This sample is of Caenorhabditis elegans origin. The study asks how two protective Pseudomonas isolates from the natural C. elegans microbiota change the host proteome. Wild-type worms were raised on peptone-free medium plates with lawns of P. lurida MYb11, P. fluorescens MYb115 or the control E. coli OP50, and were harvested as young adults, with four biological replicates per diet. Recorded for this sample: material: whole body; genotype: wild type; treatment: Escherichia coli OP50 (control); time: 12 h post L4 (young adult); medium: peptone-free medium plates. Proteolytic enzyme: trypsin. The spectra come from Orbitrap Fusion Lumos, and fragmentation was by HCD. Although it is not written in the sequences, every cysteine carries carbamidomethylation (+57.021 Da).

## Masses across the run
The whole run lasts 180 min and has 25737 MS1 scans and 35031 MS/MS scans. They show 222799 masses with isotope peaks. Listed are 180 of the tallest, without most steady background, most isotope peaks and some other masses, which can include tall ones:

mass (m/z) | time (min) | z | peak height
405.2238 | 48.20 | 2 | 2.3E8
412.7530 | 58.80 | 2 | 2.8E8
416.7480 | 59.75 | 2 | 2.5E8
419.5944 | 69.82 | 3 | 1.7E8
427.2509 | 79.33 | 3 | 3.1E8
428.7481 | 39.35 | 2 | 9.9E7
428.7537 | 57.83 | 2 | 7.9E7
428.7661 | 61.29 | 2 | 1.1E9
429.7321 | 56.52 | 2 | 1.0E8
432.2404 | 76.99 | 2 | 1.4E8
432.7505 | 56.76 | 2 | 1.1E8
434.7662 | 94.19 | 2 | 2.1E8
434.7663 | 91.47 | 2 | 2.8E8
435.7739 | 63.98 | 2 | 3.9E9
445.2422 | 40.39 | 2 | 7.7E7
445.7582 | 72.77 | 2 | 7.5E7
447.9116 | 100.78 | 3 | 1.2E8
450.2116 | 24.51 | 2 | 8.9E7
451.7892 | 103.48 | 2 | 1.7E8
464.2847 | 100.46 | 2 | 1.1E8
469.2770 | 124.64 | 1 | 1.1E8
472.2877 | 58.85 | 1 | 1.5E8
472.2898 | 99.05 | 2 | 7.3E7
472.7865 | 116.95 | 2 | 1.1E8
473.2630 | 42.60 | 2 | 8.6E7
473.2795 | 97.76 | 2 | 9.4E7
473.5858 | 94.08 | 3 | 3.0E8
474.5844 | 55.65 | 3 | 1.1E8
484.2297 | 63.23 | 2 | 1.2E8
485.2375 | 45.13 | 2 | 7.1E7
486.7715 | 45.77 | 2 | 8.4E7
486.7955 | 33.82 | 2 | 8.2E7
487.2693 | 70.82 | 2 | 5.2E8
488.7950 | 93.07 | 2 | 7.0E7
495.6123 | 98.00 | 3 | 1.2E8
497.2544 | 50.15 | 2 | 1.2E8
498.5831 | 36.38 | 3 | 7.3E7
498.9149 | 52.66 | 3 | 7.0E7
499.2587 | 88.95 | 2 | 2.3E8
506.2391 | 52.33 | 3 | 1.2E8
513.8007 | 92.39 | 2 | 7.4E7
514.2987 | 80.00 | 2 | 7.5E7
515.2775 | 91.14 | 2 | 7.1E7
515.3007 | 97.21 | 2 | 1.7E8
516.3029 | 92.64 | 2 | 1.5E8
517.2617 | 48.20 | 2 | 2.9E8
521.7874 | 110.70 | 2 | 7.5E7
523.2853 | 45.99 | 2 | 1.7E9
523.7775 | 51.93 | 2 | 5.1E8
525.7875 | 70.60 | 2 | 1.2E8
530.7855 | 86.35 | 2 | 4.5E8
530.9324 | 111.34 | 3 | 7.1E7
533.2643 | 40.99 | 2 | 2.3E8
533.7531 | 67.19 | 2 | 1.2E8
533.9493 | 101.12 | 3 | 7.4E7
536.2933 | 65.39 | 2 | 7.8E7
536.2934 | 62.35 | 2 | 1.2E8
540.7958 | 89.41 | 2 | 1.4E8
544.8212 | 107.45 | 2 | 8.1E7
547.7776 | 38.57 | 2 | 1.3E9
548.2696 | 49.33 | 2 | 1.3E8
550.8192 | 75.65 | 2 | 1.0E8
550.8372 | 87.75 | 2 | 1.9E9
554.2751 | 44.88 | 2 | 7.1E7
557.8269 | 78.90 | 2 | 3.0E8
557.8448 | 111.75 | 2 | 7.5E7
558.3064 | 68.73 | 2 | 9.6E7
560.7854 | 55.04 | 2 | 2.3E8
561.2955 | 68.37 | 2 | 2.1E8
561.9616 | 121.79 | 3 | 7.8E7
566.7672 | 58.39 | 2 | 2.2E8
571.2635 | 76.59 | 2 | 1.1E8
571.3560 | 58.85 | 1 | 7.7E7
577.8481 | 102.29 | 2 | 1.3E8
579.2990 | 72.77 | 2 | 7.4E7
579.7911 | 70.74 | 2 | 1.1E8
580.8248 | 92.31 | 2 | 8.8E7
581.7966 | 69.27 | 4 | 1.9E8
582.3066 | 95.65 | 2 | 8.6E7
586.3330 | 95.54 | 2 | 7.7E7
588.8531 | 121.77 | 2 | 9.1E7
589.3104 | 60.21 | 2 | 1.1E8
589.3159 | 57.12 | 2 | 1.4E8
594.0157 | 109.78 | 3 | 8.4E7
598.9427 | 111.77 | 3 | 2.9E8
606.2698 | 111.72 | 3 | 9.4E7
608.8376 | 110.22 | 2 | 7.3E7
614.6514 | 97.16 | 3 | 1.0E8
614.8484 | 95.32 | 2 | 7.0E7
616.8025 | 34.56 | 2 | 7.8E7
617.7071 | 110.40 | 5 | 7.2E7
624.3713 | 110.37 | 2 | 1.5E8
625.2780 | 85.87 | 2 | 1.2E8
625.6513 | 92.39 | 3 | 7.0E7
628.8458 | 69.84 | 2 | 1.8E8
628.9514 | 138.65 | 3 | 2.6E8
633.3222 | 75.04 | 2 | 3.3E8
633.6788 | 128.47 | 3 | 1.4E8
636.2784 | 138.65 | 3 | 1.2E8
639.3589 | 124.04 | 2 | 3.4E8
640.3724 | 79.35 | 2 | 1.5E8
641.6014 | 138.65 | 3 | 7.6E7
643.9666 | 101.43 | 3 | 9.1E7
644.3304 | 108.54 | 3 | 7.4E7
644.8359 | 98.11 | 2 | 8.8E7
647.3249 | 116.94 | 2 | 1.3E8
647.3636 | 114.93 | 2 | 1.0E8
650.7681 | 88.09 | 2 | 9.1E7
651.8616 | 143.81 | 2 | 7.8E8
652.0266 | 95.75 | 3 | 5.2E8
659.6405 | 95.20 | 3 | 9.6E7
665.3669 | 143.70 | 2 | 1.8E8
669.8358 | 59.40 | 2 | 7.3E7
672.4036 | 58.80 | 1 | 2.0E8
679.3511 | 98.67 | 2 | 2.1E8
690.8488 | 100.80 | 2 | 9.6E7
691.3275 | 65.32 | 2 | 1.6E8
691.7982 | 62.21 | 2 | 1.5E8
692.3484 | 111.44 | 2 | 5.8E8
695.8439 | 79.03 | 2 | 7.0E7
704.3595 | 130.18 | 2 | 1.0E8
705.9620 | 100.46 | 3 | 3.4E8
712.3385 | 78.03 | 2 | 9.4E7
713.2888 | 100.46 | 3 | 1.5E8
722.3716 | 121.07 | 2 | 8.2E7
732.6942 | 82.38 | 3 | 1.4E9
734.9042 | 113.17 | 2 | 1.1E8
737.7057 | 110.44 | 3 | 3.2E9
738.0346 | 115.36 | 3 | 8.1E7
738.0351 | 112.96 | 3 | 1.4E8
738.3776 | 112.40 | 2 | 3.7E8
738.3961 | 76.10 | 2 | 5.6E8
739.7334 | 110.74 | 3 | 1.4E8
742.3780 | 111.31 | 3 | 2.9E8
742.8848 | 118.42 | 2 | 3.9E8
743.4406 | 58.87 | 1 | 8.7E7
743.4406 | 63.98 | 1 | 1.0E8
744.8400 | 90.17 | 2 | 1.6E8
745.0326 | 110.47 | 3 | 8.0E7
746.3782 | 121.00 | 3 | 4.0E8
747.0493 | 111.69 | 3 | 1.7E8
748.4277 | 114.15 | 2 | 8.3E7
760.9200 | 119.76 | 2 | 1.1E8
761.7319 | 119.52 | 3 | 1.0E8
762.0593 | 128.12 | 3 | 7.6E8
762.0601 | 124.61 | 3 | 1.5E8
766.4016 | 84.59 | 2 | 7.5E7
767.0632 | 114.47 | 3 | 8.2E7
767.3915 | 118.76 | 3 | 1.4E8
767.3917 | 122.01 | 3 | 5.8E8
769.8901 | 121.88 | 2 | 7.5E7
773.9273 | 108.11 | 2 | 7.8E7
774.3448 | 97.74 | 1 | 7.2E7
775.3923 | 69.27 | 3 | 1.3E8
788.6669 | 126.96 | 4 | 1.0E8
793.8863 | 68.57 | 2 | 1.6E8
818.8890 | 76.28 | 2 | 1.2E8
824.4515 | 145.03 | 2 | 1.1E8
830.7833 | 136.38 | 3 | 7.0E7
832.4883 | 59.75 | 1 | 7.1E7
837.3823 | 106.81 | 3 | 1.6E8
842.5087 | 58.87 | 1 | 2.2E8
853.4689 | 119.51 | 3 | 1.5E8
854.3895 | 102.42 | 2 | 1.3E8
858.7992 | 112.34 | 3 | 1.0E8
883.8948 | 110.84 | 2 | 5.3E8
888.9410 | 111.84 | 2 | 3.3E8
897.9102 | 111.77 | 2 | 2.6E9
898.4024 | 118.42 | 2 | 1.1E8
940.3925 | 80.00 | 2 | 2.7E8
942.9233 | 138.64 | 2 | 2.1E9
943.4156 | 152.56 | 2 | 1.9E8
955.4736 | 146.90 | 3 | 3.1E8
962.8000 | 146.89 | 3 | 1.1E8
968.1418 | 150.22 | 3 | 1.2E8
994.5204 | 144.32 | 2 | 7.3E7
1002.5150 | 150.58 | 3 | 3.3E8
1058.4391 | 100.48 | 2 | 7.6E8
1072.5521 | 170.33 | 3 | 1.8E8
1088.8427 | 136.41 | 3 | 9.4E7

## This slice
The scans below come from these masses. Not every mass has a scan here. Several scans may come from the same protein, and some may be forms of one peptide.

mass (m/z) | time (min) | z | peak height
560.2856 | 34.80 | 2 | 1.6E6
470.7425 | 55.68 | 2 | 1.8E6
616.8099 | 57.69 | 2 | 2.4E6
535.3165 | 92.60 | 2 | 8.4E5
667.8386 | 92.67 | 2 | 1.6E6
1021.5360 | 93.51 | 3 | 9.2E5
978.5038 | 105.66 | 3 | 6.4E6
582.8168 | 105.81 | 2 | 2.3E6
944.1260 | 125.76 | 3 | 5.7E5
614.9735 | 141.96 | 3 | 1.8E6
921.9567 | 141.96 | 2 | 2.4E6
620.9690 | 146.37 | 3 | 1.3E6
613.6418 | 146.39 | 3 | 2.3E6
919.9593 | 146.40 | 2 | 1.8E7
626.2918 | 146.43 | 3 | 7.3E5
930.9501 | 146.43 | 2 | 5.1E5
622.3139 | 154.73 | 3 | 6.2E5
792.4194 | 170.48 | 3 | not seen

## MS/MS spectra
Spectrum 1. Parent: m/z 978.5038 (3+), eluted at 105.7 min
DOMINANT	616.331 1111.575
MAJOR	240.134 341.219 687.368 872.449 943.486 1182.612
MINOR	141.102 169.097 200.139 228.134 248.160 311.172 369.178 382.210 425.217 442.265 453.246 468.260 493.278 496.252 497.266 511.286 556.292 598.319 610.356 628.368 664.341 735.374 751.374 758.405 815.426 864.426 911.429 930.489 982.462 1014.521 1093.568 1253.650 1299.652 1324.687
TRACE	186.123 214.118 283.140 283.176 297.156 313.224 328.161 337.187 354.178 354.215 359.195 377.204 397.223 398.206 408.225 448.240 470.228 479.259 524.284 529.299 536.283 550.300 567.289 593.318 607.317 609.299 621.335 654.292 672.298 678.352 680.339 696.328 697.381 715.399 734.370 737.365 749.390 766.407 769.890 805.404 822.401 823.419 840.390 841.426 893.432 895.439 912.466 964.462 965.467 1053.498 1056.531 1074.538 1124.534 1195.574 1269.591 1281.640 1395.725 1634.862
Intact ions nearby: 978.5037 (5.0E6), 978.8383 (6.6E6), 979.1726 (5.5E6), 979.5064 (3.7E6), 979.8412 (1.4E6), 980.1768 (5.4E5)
ID: NLITSVSSGAGSGPAPAAAAAAPAAGGAAPAAETK (99%)
Protein: Large ribosomal subunit protein P1 (rplp-1, P91913)
Matched peaks:
- 1111.575: y13
- 616.331: y6
- 872.449: y10
- 240.134: internal-APA
- 943.486: y11
- 341.219: b3
- 687.368: y7
- 1182.612: y14
- 556.292: y13^2
- 610.356: b6-H2O
- 228.134: b2
- 169.097: internal-PA
- 311.172: internal-APAA
- 815.426: y9
- 1014.521: y12
- 1253.650: y15
- 200.139: a2
- 382.210: internal-PAAAA
- 1299.652: b15
- 442.265: b4
- 453.246: internal-PAAAAA
- 1324.687: y16
- 369.178: internal-PAAE
- 511.286: b5-H2O
- 425.217: internal-PAAGGA
- 141.102: internal-PA-CO
- 248.160: y2
- 628.368: b6
- 598.319: y6-H2O
- 758.405: y8
- 1093.568: y13-H2O
- 930.489: b10
- 337.187: internal-PAPA
- 715.399: b7
- 297.156: internal-PAAG
- 1281.640: b15-H2O
- 479.259: internal-PAPAAA
- 214.118: internal-AAA
- 1074.538: b12
- 408.225: internal-PAPAA
- 448.240: y4
- 1056.531: b12-H2O
- 1395.725: y17
- 470.228: internal-PAAET
- 359.195: y3-H2O
- 1634.862: y20
- 377.204: y3
- 354.178: internal-PAAGG
- 313.224: a3
- 529.299: b5

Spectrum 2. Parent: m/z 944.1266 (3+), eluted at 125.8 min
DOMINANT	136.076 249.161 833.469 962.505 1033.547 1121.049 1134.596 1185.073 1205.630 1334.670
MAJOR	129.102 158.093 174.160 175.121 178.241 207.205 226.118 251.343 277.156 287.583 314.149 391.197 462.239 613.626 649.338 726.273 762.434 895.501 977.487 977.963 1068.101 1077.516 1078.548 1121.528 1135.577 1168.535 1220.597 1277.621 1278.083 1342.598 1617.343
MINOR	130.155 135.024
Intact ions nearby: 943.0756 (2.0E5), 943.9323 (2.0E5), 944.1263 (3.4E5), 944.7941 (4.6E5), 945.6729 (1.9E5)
ID: LYNAGASSLDFDNKEATAEAINNFVR (99%)
Protein: Serpin domain-containing protein (srp-7, A9Z1L1)
Matched peaks:
- 1205.630: y11
- 249.161: a2
- 1134.596: y10
- 1334.670: y12
- 1185.073: y22^2
- 1033.547: y9
- 833.469: y7
- 136.076: imm(Y)
- 962.505: y8
- 1121.049: y20^2
- 277.156: b2
- 649.338: y5
- 1121.528: b11-H2O
- 391.197: b3
- 175.121: y1
- 314.149: internal-NAGA
- 977.487: y17^2
- 1077.516: y19^2
- 1220.597: y23^2
- 762.434: y6
- 1277.621: y24^2
- 462.239: b4
- 158.093: y1-NH3

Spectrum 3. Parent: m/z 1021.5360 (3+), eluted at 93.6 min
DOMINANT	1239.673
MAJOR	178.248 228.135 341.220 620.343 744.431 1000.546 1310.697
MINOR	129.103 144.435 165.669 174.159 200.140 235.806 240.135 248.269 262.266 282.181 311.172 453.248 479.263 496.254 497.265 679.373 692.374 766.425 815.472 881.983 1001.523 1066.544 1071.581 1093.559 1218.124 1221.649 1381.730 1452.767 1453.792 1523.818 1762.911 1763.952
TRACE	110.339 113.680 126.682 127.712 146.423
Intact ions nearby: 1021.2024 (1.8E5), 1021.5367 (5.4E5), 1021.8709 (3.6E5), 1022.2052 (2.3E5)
ID: NLITSVSSGAGSGPAPAAAAAAPAAGGAAPAAETKK with an M+1 precursor (90%)
Protein: Large ribosomal subunit protein P1 (rplp-1, P91913)
Matched peaks:
- 1239.673: y14
- 744.431: y7
- 341.220: b3
- 228.135: b2
- 1310.697: y15
- 1000.546: y11
- 620.343: y14^2
- 200.140: a2
- 240.135: internal-APA
- 311.172: internal-APAA
- 1381.730: y16
- 815.472: y8
- 1071.581: y12
- 1523.818: y18
- 1093.559: y27-NH3^2
- 1452.767: y17
- 453.248: internal-PAAAAA
- 1066.544: y26^2
- 881.983: y21^2
- 1221.649: y14-H2O
- 1762.911: y21
- 479.263: internal-PAPAAA
- 129.103: y1-H2O

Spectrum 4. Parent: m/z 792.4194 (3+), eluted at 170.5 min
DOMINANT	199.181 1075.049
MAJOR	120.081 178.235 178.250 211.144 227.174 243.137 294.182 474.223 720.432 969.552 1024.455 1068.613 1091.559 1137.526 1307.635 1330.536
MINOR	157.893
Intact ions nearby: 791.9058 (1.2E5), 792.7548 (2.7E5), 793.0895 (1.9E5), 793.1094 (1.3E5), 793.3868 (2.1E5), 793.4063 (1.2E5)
ID: IIGSDSINSDLVAVLTNALYFK plus a sodium ion in place of a proton (+21.982 Da), site not determined (40%)
Protein: Serpin domain-containing protein (srp-7, A9Z1L1), if the peptide is right
Matched peaks:
- 1075.049: y20^2
- 199.181: a2
- 1307.635: b13
- 120.081: imm(F)
- 1068.613: y9
- 1137.526: b11
- 969.552: y8
- 1024.455: b10
- 294.182: y2
- 227.174: b2

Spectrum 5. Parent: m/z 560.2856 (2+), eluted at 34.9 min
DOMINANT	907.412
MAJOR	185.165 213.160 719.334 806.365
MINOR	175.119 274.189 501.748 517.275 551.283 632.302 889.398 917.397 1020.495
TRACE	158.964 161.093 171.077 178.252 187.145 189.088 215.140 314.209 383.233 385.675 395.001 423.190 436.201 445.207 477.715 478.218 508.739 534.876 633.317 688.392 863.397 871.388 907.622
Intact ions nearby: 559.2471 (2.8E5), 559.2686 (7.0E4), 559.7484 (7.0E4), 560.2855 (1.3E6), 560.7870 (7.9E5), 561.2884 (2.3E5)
ID: VLTSSDNEVR (99%)
Protein: DUF7087 domain-containing protein (CELE_F17E9.5, O61521)
Matched peaks:
- 907.412: y8
- 185.165: a2
- 806.365: y7
- 719.334: y6
- 213.160: b2
- 517.275: y4
- 1020.495: y9
- 501.748: y9-H2O^2
- 632.302: y5
- 274.189: y2
- 889.398: y8-H2O
- 175.119: y1
- 551.283: p-H2O^2
- 189.088: internal-TS
- 215.140: internal-LT
- 161.093: internal-TS-CO
- 314.209: b3
- 171.077: internal-TS-H2O
- 445.207: y8-H2O^2
- 383.233: b4-H2O
- 187.145: internal-LT-CO

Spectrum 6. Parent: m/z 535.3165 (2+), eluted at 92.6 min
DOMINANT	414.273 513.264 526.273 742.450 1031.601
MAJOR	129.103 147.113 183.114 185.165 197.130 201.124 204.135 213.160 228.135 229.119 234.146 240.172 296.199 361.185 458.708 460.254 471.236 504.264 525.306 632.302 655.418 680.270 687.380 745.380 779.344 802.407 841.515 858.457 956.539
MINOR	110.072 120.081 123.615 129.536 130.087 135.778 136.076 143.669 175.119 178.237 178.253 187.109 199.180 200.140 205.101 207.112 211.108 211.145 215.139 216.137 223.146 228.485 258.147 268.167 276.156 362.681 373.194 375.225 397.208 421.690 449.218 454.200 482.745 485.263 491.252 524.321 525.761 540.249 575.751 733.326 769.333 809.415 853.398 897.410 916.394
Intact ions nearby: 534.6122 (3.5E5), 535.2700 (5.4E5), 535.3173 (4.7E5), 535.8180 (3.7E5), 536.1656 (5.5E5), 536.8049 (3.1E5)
ID: LDVSIQPIGK (99%)
Protein: ShKT domain-containing protein (tag-297, G5EFR0)
Matched peaks:
- 414.273: y4
- 742.450: y7
- 229.119: b2
- 841.515: y8
- 525.306: y5-NH3
- 147.113: y1
- 129.103: y1-H2O
- 655.418: y6
- 956.539: y9
- 204.135: y2
- 201.124: a2
- 187.109: y2-NH3
- 397.208: b4-H2O
- 211.108: b2-H2O
- 130.087: y1-NH3
- 268.167: internal-PIG

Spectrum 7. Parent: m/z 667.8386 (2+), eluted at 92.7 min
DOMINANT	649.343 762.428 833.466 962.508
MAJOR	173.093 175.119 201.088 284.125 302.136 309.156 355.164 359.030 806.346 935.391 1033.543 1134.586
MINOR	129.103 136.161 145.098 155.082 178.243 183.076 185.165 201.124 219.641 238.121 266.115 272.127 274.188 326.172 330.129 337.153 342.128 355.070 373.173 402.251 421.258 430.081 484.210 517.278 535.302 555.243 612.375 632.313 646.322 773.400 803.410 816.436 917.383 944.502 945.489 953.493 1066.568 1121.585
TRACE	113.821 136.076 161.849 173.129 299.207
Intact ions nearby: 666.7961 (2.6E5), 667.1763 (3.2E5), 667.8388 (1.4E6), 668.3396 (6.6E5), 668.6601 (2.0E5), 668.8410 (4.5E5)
Relative to scan 2, this peptide measures about 1495.70 Da lighter. The peaks in common include that scan's y1, y5, y6, y7, y8, y9 and y10.
ID: EATAEAINNFVR (99%)
Protein: Serpin domain-containing protein (srp-7, A9Z1L1)
Matched peaks:
- 833.466: y7
- 962.508: y8
- 762.428: y6
- 649.343: y5
- 1033.543: y9
- 284.125: b3-H2O
- 201.088: b2
- 1134.586: y10
- 355.164: b4-H2O
- 173.093: a2
- 175.119: y1
- 302.136: b3
- 373.173: b4
- 535.302: y4
- 945.489: y8-NH3
- 944.502: y8-H2O
- 484.210: b5-H2O
- 274.188: y2
- 421.258: y3
- 632.313: y5-NH3
- 517.278: y9^2
- 183.076: b2-H2O
- 816.436: y7-NH3
- 555.243: b6-H2O
- 272.127: internal-AEA

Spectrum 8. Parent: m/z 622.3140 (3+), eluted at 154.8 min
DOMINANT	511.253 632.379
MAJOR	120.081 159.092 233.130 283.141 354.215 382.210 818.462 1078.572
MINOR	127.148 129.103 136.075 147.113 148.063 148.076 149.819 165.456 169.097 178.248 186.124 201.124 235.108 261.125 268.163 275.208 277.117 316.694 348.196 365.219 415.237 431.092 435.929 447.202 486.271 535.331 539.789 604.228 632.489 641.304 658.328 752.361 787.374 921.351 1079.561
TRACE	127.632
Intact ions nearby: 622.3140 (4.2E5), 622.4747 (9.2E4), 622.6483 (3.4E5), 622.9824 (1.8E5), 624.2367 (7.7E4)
ID: [Delta:H(2)C(2)]-AANVEFEPYWPGLFAK (90%)
Protein: Large ribosomal subunit protein P1 (rplp-1, P91913)
Matched peaks:
- 632.379: y6
- 511.253: b5
- 283.141: b3
- 382.210: b4
- 159.092: imm(W)
- 818.462: y7
- 1078.572: y9
- 233.130: internal-PY-CO
- 354.215: a4
- 120.081: imm(F)
- 787.374: b7
- 365.219: y3
- 539.789: y9^2
- 447.202: internal-PYW
- 136.075: imm(Y)
- 658.328: b6
- 169.097: b2
- 316.694: y6^2
- 129.103: y1-H2O
- 261.125: internal-PY
- 535.331: y5
- 348.196: y3-NH3
- 641.304: b6-NH3
- 486.271: internal-PGLFA
- 268.163: y5^2
- 201.124: y2-NH3
- 415.237: internal-PGLF
- 147.113: y1

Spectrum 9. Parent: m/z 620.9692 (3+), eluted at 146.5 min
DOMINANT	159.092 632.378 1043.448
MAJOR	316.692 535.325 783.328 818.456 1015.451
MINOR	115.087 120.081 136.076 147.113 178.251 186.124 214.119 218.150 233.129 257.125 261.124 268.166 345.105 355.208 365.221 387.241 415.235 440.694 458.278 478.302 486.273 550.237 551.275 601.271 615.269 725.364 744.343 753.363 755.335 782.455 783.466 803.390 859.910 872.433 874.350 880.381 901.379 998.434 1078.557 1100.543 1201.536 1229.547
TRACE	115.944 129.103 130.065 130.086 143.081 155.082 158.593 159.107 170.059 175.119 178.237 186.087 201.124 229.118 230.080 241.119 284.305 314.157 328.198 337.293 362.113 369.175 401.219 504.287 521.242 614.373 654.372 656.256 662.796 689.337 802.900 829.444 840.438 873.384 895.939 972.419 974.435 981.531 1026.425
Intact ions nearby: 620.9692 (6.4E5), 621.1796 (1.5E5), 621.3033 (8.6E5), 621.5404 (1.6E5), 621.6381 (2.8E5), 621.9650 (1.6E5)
Compared with scan 8, this peptide measures about 4.03 Da lighter. The peaks in common include scan 8's y1, y3, y5, y5^2, y6, y6^2 and y7. Moved by the same mass: that scan's b7 to 783.328.
ID: AANVEFEPYWPGLFAK plus a sodium ion in place of a proton (+21.982 Da), site not determined (90%)
Protein: Large ribosomal subunit protein P1 (rplp-1, P91913)
Matched peaks:
- 632.378: y6
- 1043.448: b9
- 159.092: imm(W)
- 1015.451: a9
- 783.328: b7
- 316.692: y6^2
- 535.325: y5
- 818.456: y7
- 268.166: y5^2
- 859.910: y14^2
- 753.363: y12^2
- 257.125: b3
- 415.235: internal-PGLF
- 365.221: y3
- 218.150: y2
- 755.335: a7
- 120.081: imm(F)
- 147.113: y1
- 186.124: internal-NV-CO
- 486.273: internal-PGLFA
- 136.076: imm(Y)
- 880.381: b8
- 115.087: a2
- 744.343: y12-H2O^2
- 261.124: internal-PY
- 478.302: y4
- 233.129: internal-PY-CO
- 214.119: internal-NV
- 186.087: internal-AN
- 130.086: y1-NH3
- 143.081: b2
- 1026.425: b9-NH3
- 129.103: y1-H2O
- 401.219: y7-NH3^2
- 802.900: y13^2
- 155.082: internal-PG
- 981.531: y8
- 201.124: y2-NH3

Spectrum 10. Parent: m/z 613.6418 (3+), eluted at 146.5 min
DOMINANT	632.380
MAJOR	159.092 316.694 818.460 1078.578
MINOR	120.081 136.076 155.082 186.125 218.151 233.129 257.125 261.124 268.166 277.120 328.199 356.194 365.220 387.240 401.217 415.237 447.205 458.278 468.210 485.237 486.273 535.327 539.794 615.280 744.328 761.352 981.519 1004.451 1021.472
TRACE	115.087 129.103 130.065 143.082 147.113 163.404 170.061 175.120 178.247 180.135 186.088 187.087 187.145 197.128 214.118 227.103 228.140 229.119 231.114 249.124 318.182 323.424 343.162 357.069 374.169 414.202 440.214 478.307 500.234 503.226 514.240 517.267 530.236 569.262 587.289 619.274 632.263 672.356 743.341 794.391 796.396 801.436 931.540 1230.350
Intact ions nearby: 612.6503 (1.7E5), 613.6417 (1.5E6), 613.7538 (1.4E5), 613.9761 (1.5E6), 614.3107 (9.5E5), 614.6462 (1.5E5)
Compared with scan 9, this peptide measures about 21.98 Da lighter. Recurring here: scan 9's y3, y4, y5, y5^2, y6, y6^2, y7 and y8. Shifted by that mass: scan 9's b7 to 761.352, b9 to 1021.472.
ID: AANVEFEPYWPGLFAK (99%)
Protein: Large ribosomal subunit protein P1 (rplp-1, P91913)
Matched peaks:
- 632.380: y6
- 159.092: imm(W)
- 818.460: y7
- 316.694: y6^2
- 1078.578: y9
- 233.129: internal-PY-CO
- 535.327: y5
- 268.166: y5^2
- 261.124: internal-PY
- 257.125: b3
- 136.076: imm(Y)
- 761.352: b7
- 486.273: internal-PGLFA
- 365.220: y3
- 485.237: b5
- 415.237: internal-PGLF
- 447.205: internal-PYW
- 981.519: y8
- 1021.472: b9
- 744.328: b7-NH3
- 328.199: a4
- 120.081: imm(F)
- 356.194: b4
- 468.210: b5-NH3
- 615.280: b6-NH3
- 401.217: y7-NH3^2
- 539.794: y9^2
- 277.120: internal-EF
- 218.151: y2
- 186.125: internal-NV-CO
- 155.082: internal-PG
- 343.162: internal-NVE
- 478.307: y4
- 801.436: y7-NH3
- 214.118: internal-NV
- 147.113: y1
- 249.124: internal-EF-CO
- 318.182: internal-GLF
- 743.341: b7-H2O
- 229.119: internal-VE
- 129.103: y1-H2O
- 414.202: internal-ANVE
- 143.082: b2
- 186.088: internal-AN
- 227.103: internal-EP
- 115.087: a2

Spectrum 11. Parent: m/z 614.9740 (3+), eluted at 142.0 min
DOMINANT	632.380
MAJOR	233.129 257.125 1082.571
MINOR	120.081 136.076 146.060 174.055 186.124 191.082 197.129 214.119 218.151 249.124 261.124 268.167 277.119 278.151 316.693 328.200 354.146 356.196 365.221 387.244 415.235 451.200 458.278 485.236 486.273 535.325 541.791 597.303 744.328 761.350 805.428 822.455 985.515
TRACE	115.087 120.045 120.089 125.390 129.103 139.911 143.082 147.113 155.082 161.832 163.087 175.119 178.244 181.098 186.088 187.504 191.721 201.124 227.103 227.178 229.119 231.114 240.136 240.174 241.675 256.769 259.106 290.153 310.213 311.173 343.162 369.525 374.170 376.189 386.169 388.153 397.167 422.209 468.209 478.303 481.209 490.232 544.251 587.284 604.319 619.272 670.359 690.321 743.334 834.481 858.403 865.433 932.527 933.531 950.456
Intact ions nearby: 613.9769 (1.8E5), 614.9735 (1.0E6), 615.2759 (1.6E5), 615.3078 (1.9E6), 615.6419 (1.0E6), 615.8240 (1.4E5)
Compared with scan 10, this peptide measures about 4.00 Da heavier. Shared peaks include scan 10's y1, y2, y3, y4, y5, y5^2, y6 and y6^2. Shifted by that mass, divided by the ion's charge: scan 10's y7 to 822.455, y8 to 985.515, y9 to 1082.571, y9^2 to 541.791.
ID: AANVEFEPYW[Trp->Kynurenin]PGLFAK (90%)
Protein: Large ribosomal subunit protein P1 (rplp-1, P91913)
Matched peaks:
- 632.380: y6
- 1082.571: y9
- 233.129: internal-PY-CO
- 257.125: b3
- 451.200: internal-PYW[Trp->Kynurenin]
- 136.076: imm(Y)
- 822.455: y7
- 316.693: y6^2
- 261.124: internal-PY
- 486.273: internal-PGLFA
- 365.221: y3
- 268.167: y5^2
- 485.236: b5
- 535.325: y5
- 761.350: b7
- 328.200: a4
- 985.515: y8
- 744.328: b7-NH3
- 354.146: internal-YW[Trp->Kynurenin]
- 277.119: internal-EF
- 186.124: internal-NV-CO
- 120.081: imm(F)
- 415.235: internal-PGLF
- 805.428: y7-NH3
- 356.196: b4
- 597.303: y10-H2O^2
- 249.124: internal-EF-CO
- 541.791: y9^2
- 214.119: internal-NV
- 218.151: y2
- 143.082: b2
- 343.162: internal-NVE
- 115.087: a2
- 229.119: internal-VE
- 147.113: y1
- 743.334: b7-H2O
- 858.403: b8
- 129.103: y1-H2O
- 468.209: b5-NH3
- 490.232: internal-NVEF
- 374.170: internal-FEP
- 227.103: internal-EP
- 376.189: internal-VEF
- 186.088: internal-AN
- 478.303: y4
- 201.124: y2-NH3
- 155.082: internal-PG

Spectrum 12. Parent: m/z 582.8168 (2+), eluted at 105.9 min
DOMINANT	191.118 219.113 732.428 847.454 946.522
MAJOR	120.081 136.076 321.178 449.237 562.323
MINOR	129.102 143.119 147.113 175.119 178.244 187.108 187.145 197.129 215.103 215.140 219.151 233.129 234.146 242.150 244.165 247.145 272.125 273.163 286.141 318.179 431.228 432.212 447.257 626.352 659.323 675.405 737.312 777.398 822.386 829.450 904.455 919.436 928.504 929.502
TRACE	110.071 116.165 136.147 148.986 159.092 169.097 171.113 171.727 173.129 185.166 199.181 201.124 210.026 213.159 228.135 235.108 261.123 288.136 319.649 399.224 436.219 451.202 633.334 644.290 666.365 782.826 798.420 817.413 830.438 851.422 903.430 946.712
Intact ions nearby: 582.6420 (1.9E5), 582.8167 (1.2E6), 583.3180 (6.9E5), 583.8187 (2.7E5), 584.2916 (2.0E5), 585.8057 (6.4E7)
ID: AFVDGLLQSSK (99%)
Protein: Glutaredoxin-1 (glrx-10, Q9N456)
Matched peaks:
- 847.454: y8
- 191.118: a2
- 946.522: y9
- 219.113: b2
- 732.428: y7
- 562.323: y5
- 120.081: imm(F)
- 321.178: y3
- 449.237: y4
- 219.151: internal-FV-CO
- 432.212: y4-NH3
- 286.141: internal-DGL
- 829.450: y8-H2O
- 147.113: y1
- 675.405: y6
- 215.103: internal-VD
- 929.502: y9-NH3
- 272.125: internal-VDG
- 234.146: y2
- 242.150: internal-LQ
- 247.145: internal-FV
- 431.228: y4-H2O
- 187.108: internal-VD-CO
- 318.179: b3
- 129.102: y1-H2O
- 143.119: internal-GL-CO
- 928.504: y9-H2O
- 399.224: internal-DGLL
- 171.113: internal-GL

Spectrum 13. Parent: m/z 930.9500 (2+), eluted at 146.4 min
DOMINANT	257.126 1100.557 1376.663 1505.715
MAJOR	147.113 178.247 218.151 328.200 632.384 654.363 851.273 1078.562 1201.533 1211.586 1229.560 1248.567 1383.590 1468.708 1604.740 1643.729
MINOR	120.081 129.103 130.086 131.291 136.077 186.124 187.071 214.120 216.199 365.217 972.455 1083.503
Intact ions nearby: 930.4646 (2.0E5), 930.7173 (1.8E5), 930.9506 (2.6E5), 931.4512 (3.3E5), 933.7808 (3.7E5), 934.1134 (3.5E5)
The same neutral mass as scan 9, in a different charge state and at about the same time. A modification may sit on another residue here, which would move the fragments between the two sites. Shared peaks include scan 9's b3, y1, y2, y3 and y6.
ID: AANVEFEPYWPGLFAK, carrying a sodium ion in place of a proton (+21.982 Da) at an undetermined site (90%)
Protein: Large ribosomal subunit protein P1 (rplp-1, P91913)
Matched peaks:
- 1505.715: y12
- 257.126: b3
- 1376.663: y11
- 1383.590: b12
- 632.384: y6
- 147.113: y1
- 1211.586: y10-H2O
- 218.151: y2
- 1078.562: y9
- 1643.729: b14
- 214.120: internal-NV
- 130.086: y1-NH3
- 365.217: y3
- 129.103: y1-H2O
- 186.124: internal-NV-CO
- 120.081: imm(F)
- 136.077: imm(Y)

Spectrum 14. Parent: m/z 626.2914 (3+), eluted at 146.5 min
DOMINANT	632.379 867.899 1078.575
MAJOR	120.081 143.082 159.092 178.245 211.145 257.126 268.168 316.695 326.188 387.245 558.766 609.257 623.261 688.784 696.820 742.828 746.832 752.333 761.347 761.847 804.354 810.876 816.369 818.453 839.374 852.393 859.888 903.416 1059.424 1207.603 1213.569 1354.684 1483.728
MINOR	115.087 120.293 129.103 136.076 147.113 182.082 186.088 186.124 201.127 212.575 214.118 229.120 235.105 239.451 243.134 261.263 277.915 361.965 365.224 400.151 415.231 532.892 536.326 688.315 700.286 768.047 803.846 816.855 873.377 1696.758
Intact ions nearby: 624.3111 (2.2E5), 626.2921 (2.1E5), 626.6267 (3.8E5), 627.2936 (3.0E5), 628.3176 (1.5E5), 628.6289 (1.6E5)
Compared with scan 10, the neutral mass is about 37.95 Da heavier. Recurring here: scan 10's b3, y1, y3, y5^2, y6, y6^2, y7 and y9. Shifted by that mass: that scan's b9 to 1059.424.
ID: AANVEFEPYWPGLFAK and a calcium ion in place of two protons (+37.947 Da), position not fixed by the fragments (90%)
Protein: Large ribosomal subunit protein P1 (rplp-1, P91913)
Matched peaks:
- 632.379: y6
- 867.899: y14^2
- 1078.575: y9
- 159.092: imm(W)
- 810.876: y13^2
- 257.126: b3
- 761.847: y12^2 iso1
- 903.416: y15^2
- 120.081: imm(F)
- 1059.424: b9
- 761.347: y12^2
- 143.082: b2
- 818.453: y7
- 752.333: y12-H2O^2
- 316.695: y6^2
- 1354.684: y11
- 268.168: y5^2
- 1207.603: y10
- 147.113: y1
- 129.103: y1-H2O
- 115.087: a2
- 186.124: internal-NV-CO
- 365.224: y3
- 136.076: imm(Y)
- 214.118: internal-NV
- 186.088: internal-AN
- 201.127: y2-NH3

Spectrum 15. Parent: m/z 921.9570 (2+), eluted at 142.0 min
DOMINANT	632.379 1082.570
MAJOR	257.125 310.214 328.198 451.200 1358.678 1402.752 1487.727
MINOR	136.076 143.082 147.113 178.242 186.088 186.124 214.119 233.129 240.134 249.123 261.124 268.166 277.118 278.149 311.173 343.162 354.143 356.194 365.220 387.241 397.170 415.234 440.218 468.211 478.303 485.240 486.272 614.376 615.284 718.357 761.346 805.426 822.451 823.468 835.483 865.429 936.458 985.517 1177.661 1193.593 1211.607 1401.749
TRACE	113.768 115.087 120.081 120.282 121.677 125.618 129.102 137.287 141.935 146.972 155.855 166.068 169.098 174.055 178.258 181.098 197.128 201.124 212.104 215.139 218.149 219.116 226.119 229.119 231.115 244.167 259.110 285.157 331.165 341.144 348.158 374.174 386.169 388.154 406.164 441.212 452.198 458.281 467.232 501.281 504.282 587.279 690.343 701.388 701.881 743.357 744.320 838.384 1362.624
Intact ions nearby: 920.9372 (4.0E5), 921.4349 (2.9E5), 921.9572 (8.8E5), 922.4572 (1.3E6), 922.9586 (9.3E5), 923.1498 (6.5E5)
The same neutral mass as scan 11, at another charge and at about the same time. Recurring here: that scan's y1, y2, y3, y4, y6, y7, y8 and y9.
ID: AANVEFEPYW[Trp->Kynurenin]PGLFAK (90%)
Protein: Large ribosomal subunit protein P1 (rplp-1, P91913)
Matched peaks:
- 632.379: y6
- 1082.570: y9
- 257.125: b3
- 451.200: internal-PYW[Trp->Kynurenin]
- 1358.678: y11
- 1487.727: y12
- 328.198: a4
- 1211.607: y10
- 356.194: b4
- 822.451: y7
- 186.124: internal-NV-CO
- 718.357: internal-PYW[Trp->Kynurenin]PGL
- 365.220: y3
- 486.272: internal-PGLFA
- 261.124: internal-PY
- 805.426: y7-NH3
- 214.119: internal-NV
- 343.162: internal-NVE
- 268.166: internal-PGL
- 415.234: internal-PGLF
- 468.211: b5-NH3
- 485.240: b5
- 186.088: internal-AN
- 233.129: internal-PY-CO
- 143.082: b2
- 985.517: y8
- 136.076: imm(Y)
- 249.123: internal-EF-CO
- 147.113: y1
- 1193.593: y10-H2O
- 277.118: internal-EF
- 615.284: b6-NH3
- 478.303: y4
- 761.346: b7
- 354.143: internal-YW[Trp->Kynurenin]
- 744.320: b7-NH3
- 201.124: y2-NH3
- 259.110: internal-EF-H2O
- 406.164: internal-EFE
- 285.157: internal-ANV
- 229.119: internal-VE
- 120.081: imm(F)
- 218.149: y2
- 129.102: y1-H2O
- 467.232: b5-H2O
- 115.087: a2
- 388.154: internal-EFE-H2O
- 374.174: internal-FEP

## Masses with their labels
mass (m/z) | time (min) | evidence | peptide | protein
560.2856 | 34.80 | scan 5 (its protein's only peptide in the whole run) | VLTSSDNEVR | DUF7087 domain-containing protein (O61521) (rests on one peptide)
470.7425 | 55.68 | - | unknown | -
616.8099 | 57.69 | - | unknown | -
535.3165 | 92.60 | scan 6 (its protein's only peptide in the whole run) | LDVSIQPIGK | tag-297 (rests on one peptide)
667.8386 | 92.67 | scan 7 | EATAEAINNFVR | srp-7
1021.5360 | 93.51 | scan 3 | NLITSVSSGAGSGPAPAAAAAAPAAGGAAPAAETKK with an M+1 precursor | rplp-1
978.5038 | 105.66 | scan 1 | NLITSVSSGAGSGPAPAAAAAAPAAGGAAPAAETK | rplp-1
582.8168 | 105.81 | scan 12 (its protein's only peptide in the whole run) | AFVDGLLQSSK | glrx-10 (rests on one peptide)
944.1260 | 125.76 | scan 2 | LYNAGASSLDFDNKEATAEAINNFVR | srp-7
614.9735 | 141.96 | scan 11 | AANVEFEPYW[Trp->Kynurenin]PGLFAK | rplp-1
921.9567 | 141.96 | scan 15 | AANVEFEPYW[Trp->Kynurenin]PGLFAK | rplp-1
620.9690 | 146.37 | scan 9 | AANVEFEPYWPGLFAK with a sodium ion in place of a proton (+21.982 Da); the site is not settled | rplp-1
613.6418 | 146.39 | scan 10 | AANVEFEPYWPGLFAK | rplp-1
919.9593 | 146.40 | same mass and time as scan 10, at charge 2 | AANVEFEPYWPGLFAK | rplp-1
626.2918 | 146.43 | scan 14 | AANVEFEPYWPGLFAK plus a calcium ion in place of two protons (+37.947 Da), site not determined | rplp-1
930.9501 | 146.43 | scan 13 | AANVEFEPYWPGLFAK with a sodium ion in place of a proton (+21.982 Da) (unlocalised) | rplp-1
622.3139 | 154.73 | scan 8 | [Delta:H(2)C(2)]-AANVEFEPYWPGLFAK | rplp-1
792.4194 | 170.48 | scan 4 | IIGSDSINSDLVAVLTNALYFK with a sodium ion in place of a proton (+21.982 Da); the site is not settled (only a guess) | srp-7, if the peptide is right

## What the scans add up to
- Scans 1, 3, 8, 9, 10, 11, 13, 14 and 15: 3 peptides of Large ribosomal subunit protein P1 (rplp-1, P91913). These scans cover residues 34-49 and 58-93 of its 111 residues.
- Scans 2 and 7: 2 peptides of Serpin domain-containing protein (srp-7, A9Z1L1). These scans cover residues 116-141 of its 373 residues. Scan 4 may belong here too.